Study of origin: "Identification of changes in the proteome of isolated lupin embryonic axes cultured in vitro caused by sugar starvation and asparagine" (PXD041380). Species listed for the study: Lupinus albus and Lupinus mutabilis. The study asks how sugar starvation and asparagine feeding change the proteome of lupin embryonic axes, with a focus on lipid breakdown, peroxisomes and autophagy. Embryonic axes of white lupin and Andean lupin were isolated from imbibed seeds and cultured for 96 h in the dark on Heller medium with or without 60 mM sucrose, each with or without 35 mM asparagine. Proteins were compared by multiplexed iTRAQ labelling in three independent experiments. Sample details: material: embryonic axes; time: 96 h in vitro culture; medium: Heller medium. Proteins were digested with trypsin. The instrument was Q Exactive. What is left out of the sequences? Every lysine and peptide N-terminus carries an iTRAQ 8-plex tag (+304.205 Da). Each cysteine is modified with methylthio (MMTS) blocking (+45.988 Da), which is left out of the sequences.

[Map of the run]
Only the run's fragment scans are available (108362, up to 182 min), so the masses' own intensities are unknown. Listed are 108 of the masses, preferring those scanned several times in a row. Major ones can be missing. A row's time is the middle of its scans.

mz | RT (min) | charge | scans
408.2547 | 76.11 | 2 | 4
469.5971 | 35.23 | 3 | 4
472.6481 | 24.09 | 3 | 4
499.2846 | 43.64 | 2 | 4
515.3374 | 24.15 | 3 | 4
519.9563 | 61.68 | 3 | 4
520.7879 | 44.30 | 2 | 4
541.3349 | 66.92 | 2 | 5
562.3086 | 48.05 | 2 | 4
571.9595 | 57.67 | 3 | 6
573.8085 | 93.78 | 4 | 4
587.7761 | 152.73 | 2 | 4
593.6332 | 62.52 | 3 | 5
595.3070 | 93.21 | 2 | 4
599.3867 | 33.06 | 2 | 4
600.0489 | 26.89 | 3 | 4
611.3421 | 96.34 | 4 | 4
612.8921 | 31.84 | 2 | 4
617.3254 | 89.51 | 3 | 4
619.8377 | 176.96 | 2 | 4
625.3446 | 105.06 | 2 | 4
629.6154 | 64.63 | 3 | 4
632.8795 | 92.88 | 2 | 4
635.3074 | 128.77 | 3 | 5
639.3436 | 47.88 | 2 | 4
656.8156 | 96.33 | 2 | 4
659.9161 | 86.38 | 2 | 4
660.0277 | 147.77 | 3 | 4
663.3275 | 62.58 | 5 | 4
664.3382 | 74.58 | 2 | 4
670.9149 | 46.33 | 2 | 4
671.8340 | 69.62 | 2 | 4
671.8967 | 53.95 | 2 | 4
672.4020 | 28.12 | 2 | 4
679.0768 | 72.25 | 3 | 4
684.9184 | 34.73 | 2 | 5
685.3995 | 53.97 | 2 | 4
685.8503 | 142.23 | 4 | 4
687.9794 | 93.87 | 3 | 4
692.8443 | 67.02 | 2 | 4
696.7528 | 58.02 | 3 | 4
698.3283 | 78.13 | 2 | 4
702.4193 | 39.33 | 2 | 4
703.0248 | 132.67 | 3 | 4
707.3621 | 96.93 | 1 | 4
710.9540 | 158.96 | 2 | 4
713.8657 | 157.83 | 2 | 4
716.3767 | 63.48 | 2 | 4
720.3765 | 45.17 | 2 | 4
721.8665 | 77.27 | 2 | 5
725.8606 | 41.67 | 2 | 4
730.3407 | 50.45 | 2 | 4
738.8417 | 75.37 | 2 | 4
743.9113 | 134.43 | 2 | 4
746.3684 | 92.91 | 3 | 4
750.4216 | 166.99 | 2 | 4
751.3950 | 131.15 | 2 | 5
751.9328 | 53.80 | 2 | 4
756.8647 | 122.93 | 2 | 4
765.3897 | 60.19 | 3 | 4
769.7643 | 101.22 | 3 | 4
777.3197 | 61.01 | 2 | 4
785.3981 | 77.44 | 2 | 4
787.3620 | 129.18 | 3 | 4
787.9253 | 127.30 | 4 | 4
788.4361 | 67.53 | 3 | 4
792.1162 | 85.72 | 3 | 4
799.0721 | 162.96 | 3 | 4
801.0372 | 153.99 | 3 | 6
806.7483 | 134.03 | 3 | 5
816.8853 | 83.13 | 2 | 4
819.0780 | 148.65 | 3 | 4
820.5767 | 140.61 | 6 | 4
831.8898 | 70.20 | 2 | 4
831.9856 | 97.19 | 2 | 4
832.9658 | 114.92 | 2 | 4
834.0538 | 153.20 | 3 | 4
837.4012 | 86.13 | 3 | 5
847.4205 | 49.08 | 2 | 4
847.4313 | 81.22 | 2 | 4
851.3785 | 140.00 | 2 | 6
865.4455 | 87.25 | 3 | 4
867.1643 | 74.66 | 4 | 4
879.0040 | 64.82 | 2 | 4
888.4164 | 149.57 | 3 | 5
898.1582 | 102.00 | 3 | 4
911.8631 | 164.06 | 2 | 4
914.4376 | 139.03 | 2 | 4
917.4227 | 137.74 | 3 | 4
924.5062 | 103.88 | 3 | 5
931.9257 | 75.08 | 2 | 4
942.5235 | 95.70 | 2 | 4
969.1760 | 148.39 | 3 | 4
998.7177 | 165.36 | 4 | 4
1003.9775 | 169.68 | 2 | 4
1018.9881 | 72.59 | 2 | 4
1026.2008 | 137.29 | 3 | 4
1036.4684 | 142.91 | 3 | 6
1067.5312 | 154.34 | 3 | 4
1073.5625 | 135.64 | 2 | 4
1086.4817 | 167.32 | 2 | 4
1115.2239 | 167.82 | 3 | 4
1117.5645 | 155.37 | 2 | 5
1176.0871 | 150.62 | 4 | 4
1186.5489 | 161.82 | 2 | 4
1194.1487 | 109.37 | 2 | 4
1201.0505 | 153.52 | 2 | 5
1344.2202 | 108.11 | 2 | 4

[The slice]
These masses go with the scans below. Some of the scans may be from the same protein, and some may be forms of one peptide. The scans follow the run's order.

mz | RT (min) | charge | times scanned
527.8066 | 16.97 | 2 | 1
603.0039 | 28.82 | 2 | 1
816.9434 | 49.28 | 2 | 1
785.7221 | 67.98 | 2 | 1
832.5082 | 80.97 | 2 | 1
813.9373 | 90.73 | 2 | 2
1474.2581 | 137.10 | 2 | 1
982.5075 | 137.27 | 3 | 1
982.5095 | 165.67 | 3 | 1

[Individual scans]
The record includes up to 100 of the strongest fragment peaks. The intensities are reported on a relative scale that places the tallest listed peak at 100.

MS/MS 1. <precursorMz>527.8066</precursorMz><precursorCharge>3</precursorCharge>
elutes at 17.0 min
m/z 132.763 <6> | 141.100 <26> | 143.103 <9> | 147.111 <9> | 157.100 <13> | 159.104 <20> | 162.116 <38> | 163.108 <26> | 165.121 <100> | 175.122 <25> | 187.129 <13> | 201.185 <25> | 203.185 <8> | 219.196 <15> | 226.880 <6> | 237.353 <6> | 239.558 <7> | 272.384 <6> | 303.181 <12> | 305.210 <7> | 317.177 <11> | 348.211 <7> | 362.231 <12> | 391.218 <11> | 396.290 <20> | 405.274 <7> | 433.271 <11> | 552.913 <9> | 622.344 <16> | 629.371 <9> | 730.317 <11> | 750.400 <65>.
Fragment matches: -
Candidate sequences: no peptide assigned

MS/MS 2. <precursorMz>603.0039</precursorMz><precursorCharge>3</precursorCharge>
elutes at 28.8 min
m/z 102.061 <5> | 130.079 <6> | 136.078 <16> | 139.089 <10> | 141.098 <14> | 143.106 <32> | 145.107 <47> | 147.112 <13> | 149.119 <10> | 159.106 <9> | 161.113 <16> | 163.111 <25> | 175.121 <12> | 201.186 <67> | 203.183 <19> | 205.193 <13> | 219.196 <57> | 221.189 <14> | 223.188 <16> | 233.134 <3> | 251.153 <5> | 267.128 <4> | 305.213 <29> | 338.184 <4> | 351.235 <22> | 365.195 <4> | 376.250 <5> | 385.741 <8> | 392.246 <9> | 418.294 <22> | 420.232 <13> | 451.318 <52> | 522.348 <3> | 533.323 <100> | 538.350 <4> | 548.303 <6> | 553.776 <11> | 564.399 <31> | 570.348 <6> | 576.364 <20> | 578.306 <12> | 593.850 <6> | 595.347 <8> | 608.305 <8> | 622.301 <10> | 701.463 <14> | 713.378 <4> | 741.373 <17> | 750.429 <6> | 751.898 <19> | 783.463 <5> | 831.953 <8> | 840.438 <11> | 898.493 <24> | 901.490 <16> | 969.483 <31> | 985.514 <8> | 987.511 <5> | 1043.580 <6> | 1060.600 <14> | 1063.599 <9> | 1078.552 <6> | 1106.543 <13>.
Fragment matches: {"451.32": "y1 +K", "564.40": "y2 +L", "701.46": "y3 +H", "351.24": "y3(2+)", "392.25": "b1 +S", "578.31": "b3 +GE", "741.37": "b4 +Y", "840.44": "b5 +V", "969.48": "b6 +E", "1106.54": "b7 +H", "553.78": "b7(2+)", "622.30": "b8(2+) +H", "713.38": "a4", "1078.55": "a7", "136.08": "immonium Y", "305.21": "tag ion"}
Candidate sequences:
1) SGEYVEHHLK - 99%
Protein: a variant or close relative of Calnexin homolog (Lalb_Chr12g0202621, A0A6A4PN50, Lupinus albus)

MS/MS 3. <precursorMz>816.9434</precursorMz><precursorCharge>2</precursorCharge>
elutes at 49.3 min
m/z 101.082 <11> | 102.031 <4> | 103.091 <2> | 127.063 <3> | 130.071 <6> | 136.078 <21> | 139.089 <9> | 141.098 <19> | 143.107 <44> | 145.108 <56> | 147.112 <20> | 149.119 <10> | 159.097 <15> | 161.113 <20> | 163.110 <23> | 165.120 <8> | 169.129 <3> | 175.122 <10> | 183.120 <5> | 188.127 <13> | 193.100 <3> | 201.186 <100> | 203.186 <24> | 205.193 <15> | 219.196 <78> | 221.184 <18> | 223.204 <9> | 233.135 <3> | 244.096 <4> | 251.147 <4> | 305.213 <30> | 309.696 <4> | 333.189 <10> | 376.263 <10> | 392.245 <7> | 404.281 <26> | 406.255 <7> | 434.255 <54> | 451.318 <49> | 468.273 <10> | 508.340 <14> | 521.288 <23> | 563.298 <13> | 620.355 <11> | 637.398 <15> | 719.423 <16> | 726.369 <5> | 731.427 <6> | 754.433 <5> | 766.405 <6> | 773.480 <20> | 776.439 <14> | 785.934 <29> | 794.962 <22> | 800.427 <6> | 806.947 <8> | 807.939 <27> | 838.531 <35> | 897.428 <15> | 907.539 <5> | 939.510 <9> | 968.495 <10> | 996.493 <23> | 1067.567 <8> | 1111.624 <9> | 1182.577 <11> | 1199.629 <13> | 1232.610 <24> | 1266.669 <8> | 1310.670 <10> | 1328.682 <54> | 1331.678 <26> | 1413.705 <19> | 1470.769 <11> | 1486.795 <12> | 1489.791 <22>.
Fragment matches: {"451.32": "y1 +K", "637.40": "y2 +W", "907.54": "y5 +NGV", "1199.63": "y7 +EY", "434.26": "b1 +E", "563.30": "b2 +E", "726.37": "b3 +Y", "897.43": "b5 +NG", "996.49": "b6 +V", "1182.58": "b7 +W", "406.26": "a1", "968.50": "a6", "807.94": "precursor-H2O(2+)", "136.08": "immonium Y", "305.21": "tag ion"}
Candidate sequences:
1) EEYNGVWK - 99%
Protein: Calnexin homolog (Lalb_Chr12g0202621, A0A6A4PN50, Lupinus albus)

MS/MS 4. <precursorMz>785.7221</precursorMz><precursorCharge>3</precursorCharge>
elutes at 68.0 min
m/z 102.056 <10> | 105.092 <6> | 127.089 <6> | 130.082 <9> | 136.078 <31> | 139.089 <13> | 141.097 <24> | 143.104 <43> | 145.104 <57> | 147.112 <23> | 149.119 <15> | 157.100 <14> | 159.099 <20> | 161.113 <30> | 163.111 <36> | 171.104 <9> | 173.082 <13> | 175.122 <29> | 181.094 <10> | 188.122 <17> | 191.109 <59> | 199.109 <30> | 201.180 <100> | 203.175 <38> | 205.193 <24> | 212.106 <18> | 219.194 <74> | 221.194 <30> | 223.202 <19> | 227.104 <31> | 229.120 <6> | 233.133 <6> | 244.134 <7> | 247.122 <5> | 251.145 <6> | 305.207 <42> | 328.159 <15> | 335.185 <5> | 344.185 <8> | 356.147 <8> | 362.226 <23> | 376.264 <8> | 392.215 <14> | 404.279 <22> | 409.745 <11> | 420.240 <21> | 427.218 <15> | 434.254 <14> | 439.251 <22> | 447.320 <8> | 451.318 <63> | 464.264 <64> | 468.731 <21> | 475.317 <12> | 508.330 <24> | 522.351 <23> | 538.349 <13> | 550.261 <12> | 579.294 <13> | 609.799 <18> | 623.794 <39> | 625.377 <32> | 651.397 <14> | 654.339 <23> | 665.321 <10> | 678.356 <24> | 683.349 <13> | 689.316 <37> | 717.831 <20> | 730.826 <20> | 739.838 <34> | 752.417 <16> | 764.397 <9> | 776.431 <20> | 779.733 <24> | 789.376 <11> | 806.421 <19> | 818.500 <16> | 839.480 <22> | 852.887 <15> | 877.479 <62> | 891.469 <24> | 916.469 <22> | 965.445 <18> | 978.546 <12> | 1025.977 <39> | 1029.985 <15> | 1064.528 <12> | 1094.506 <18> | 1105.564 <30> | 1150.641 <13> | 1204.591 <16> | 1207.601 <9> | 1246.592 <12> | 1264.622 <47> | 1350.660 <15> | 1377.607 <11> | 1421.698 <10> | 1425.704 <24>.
Fragment matches: {"451.32": "y1 +K", "522.35": "y2 +A", "651.40": "y3 +E", "877.48": "y5 +PE", "439.25": "y5(2+)", "978.55": "y6 +T", "665.32": "b3 +NMD", "468.73": "b5(2+) +RD", "550.26": "b6(2+) +Y", "1246.59": "b7 +F", "623.79": "b7(2+)", "1377.61": "b8 +M", "689.32": "b8(2+)", "739.84": "b9(2+) +T", "852.89": "b11(2+) +PE", "730.83": "b9-H2O(2+)", "356.15": "PEE internal", "102.06": "immonium E", "136.08": "immonium Y"}
Candidate sequences:
1) NMDRDYFMTPEEAK - 99%
Protein: ATP-dependent Clp protease proteolytic subunit (Lalb_Chr01g0001421, A0A6A5PSH8, Lupinus albus)

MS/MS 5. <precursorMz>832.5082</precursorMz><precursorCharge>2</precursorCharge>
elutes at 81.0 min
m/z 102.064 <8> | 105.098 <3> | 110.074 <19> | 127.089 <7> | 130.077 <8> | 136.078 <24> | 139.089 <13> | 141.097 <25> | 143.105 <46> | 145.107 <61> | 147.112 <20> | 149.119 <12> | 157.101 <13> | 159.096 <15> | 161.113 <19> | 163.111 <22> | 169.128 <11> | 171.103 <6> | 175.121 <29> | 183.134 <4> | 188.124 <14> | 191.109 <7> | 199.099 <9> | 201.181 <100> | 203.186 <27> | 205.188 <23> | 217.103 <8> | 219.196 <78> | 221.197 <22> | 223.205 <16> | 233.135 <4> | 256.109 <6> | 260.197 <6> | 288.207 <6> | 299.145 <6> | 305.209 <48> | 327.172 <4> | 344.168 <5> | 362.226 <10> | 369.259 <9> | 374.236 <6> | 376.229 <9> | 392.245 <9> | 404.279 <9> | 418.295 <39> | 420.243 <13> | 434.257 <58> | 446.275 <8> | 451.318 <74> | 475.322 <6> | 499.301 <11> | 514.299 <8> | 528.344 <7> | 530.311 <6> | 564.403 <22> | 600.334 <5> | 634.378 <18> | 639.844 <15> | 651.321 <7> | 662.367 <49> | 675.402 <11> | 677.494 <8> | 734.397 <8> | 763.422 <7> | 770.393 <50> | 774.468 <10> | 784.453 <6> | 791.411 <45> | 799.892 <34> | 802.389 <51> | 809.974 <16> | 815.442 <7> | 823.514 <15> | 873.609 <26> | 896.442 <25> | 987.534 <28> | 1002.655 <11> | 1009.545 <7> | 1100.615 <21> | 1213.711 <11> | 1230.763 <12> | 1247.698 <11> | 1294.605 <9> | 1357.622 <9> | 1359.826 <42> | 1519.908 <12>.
Fragment matches: {"451.32": "y1 +K", "564.40": "y2 +L", "677.49": "y3 +I", "873.61": "y5 +PV", "1002.66": "y6 +E", "1230.76": "y8 +LD", "434.26": "b1 +E", "662.37": "b3 +LD", "791.41": "b4 +E", "987.53": "b6 +PV", "1100.62": "b7 +I", "1213.71": "b8 +L", "634.38": "a3"}
Candidate sequences:
1) ELDEPVILK - 99%
Protein: Calnexin homolog (Lalb_Chr12g0202621, A0A6A4PN50, Lupinus albus)

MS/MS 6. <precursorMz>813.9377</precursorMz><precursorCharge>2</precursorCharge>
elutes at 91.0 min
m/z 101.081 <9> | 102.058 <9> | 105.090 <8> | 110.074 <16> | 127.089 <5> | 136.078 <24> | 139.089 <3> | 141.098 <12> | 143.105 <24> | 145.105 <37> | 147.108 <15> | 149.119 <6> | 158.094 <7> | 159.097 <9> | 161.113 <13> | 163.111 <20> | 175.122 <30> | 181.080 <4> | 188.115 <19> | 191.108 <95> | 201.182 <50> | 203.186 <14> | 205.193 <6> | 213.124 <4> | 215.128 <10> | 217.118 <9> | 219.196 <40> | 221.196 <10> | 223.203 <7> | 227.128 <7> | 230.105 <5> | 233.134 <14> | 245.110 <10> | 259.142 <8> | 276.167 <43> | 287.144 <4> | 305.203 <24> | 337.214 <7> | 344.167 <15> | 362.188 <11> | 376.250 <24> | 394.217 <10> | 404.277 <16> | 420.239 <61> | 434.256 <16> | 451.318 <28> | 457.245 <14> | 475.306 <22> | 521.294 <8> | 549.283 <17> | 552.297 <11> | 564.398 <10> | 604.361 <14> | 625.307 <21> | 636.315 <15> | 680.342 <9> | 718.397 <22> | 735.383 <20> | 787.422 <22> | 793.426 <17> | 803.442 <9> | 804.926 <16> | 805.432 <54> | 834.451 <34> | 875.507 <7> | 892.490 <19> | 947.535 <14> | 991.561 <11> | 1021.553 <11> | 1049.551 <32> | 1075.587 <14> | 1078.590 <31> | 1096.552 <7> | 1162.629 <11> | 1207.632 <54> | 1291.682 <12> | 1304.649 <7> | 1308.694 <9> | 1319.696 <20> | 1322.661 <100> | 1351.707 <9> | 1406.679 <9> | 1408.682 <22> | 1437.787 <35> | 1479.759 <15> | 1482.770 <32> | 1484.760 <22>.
Fragment matches: {"175.12": "y1 +R", "276.17": "y2 +T", "680.34": "y5 +QFE", "793.43": "y6 +L", "892.49": "y7 +V", "991.56": "y8 +V", "1078.59": "y9 +S", "1207.63": "y10 +E", "420.24": "b1 +D", "549.28": "b2 +E", "636.32": "b3 +S", "735.38": "b4 +V", "834.45": "b5 +V", "947.54": "b6 +L", "1075.59": "b7 +Q", "1351.71": "b9 +FE", "158.09": "y1-NH3", "259.14": "y2-NH3", "804.93": "precursor-H2O(2+)"}
Candidate sequences:
1) DESVVLQFETR - 99%
Protein: Calnexin homolog (Lalb_Chr12g0202621, A0A6A4PN50, Lupinus albus)

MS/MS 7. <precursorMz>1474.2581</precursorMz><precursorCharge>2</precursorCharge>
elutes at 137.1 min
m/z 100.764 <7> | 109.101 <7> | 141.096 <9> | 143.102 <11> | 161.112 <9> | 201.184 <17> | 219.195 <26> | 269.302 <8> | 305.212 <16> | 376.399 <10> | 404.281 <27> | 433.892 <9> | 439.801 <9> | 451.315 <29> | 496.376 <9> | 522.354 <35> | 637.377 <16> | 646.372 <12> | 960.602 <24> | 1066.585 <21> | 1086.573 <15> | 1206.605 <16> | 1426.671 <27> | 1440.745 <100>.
Fragment matches: {"451.32": "y1 +K", "522.35": "y2 +A", "637.38": "y3 +D", "960.60": "y6 +PLL", "404.28": "b1 +V", "646.37": "b3 +NQ", "1426.67": "b9", "305.21": "tag ion"}
Candidate sequences:
1) VNQMIEDYEPFEGEPLLDAK at M+2 - 90%
Protein: Putative translation elongation factor EF1B, gamma chain, S-crystallin (Lalb_Chr20g0123761, A0A6A4NZV4, Lupinus albus)

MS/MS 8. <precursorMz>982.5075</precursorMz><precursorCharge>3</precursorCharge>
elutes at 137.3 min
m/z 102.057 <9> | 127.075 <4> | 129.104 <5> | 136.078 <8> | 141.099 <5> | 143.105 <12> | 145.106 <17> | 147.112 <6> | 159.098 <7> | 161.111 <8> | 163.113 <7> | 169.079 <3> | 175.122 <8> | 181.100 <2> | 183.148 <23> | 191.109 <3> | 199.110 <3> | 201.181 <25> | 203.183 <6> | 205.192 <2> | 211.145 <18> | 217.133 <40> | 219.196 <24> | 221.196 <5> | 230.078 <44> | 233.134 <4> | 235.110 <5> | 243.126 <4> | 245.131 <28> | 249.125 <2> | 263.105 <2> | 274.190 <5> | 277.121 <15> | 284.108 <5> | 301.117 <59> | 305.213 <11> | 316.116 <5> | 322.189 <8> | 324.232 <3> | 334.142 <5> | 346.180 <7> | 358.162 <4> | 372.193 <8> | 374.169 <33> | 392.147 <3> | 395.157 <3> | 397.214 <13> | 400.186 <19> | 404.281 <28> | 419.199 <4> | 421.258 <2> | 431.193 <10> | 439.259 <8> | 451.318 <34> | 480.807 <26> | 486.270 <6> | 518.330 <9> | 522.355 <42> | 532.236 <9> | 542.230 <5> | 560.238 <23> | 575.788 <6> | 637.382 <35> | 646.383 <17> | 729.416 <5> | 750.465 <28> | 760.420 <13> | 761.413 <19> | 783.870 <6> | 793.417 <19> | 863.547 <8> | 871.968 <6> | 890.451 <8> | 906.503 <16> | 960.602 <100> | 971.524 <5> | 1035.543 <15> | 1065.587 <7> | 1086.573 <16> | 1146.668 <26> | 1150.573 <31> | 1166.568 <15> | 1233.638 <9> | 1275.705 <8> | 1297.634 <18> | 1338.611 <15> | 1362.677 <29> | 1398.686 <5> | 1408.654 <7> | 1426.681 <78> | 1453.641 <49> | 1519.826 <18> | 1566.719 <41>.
Fragment matches: {"451.32": "y1 +K", "522.36": "y2 +A", "637.38": "y3 +D", "750.47": "y4 +L", "863.55": "y5 +L", "960.60": "y6 +P", "480.81": "y6(2+)", "1146.67": "y8 +GE", "1275.71": "y9 +E", "1519.83": "y11 +PF", "760.42": "y11(2+)", "1150.57": "y17(2+)", "404.28": "b1 +V", "646.38": "b3 +NQ", "1297.63": "b8", "1426.68": "b9 +E", "1398.69": "a9", "316.12": "EGE internal", "334.14": "FEG internal", "358.16": "IED internal", "374.17": "EPF internal", "431.19": "PFEG internal", "560.24": "PFEGE internal", "136.08": "immonium Y", "305.21": "tag ion"}
Candidate sequences:
1) VNQMIEDYEPFEGEPLLDAK - 99%
Protein: Putative translation elongation factor EF1B, gamma chain, S-crystallin (Lalb_Chr20g0123761, A0A6A4NZV4, Lupinus albus)

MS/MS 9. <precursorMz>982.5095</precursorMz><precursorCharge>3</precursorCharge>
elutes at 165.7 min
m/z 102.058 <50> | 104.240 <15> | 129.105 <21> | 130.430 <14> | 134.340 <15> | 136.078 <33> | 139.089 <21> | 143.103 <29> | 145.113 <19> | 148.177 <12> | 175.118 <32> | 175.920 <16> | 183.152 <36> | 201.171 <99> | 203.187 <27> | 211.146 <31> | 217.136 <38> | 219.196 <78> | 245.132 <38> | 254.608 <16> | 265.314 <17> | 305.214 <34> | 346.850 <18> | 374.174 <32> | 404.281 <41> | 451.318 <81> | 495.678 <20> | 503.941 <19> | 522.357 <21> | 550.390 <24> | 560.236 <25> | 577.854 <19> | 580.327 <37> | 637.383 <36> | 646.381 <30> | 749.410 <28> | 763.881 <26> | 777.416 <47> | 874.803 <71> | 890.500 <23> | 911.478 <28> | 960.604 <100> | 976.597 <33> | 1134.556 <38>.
The same precursor as scan 8, but 28 min later. Shared peaks include that scan's b1, b3, y1, y2, y3 and y6.
Fragment matches: {"451.32": "y1 +K", "522.36": "y2 +A", "637.38": "y3 +D", "960.60": "y6 +PLL", "404.28": "b1 +V", "646.38": "b3 +NQ", "777.42": "b4 +M", "890.50": "b5 +I", "374.17": "MIE internal", "560.24": "PFEGE internal", "136.08": "immonium Y", "305.21": "tag ion"}
Candidate sequences:
1) VNQMIEDYEPFEGEPLLDAK - 90%
Protein: Putative translation elongation factor EF1B, gamma chain, S-crystallin (Lalb_Chr20g0123761, A0A6A4NZV4, Lupinus albus)

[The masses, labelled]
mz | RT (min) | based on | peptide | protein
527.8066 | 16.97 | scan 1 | no label | -
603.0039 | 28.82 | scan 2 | SGEYVEHHLK | a variant or close relative of Calnexin homolog (A0A6A4PN50)
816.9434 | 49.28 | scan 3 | EEYNGVWK | Calnexin homolog (A0A6A4PN50)
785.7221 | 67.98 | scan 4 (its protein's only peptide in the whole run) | NMDRDYFMTPEEAK | ATP-dependent Clp protease proteolytic subunit (A0A6A5PSH8) (rests on one peptide)
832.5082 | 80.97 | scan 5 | ELDEPVILK | Calnexin homolog (A0A6A4PN50)
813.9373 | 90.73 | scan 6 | DESVVLQFETR | Calnexin homolog (A0A6A4PN50)
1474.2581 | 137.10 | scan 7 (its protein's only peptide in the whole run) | VNQMIEDYEPFEGEPLLDAK at M+2 | Putative translation elongation factor EF1B, gamma chain, S-crystallin (A0A6A4NZV4) (rests on one peptide)
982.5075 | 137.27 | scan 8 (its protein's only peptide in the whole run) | VNQMIEDYEPFEGEPLLDAK | Putative translation elongation factor EF1B, gamma chain, S-crystallin (A0A6A4NZV4) (rests on one peptide)
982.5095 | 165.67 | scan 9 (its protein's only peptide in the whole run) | VNQMIEDYEPFEGEPLLDAK | Putative translation elongation factor EF1B, gamma chain, S-crystallin (A0A6A4NZV4) (rests on one peptide)

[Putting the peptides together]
- Scans 2, 3, 5 and 6: 4 peptides of Calnexin homolog (Lalb_Chr12g0202621, A0A6A4PN50, Lupinus albus) or of its close relatives.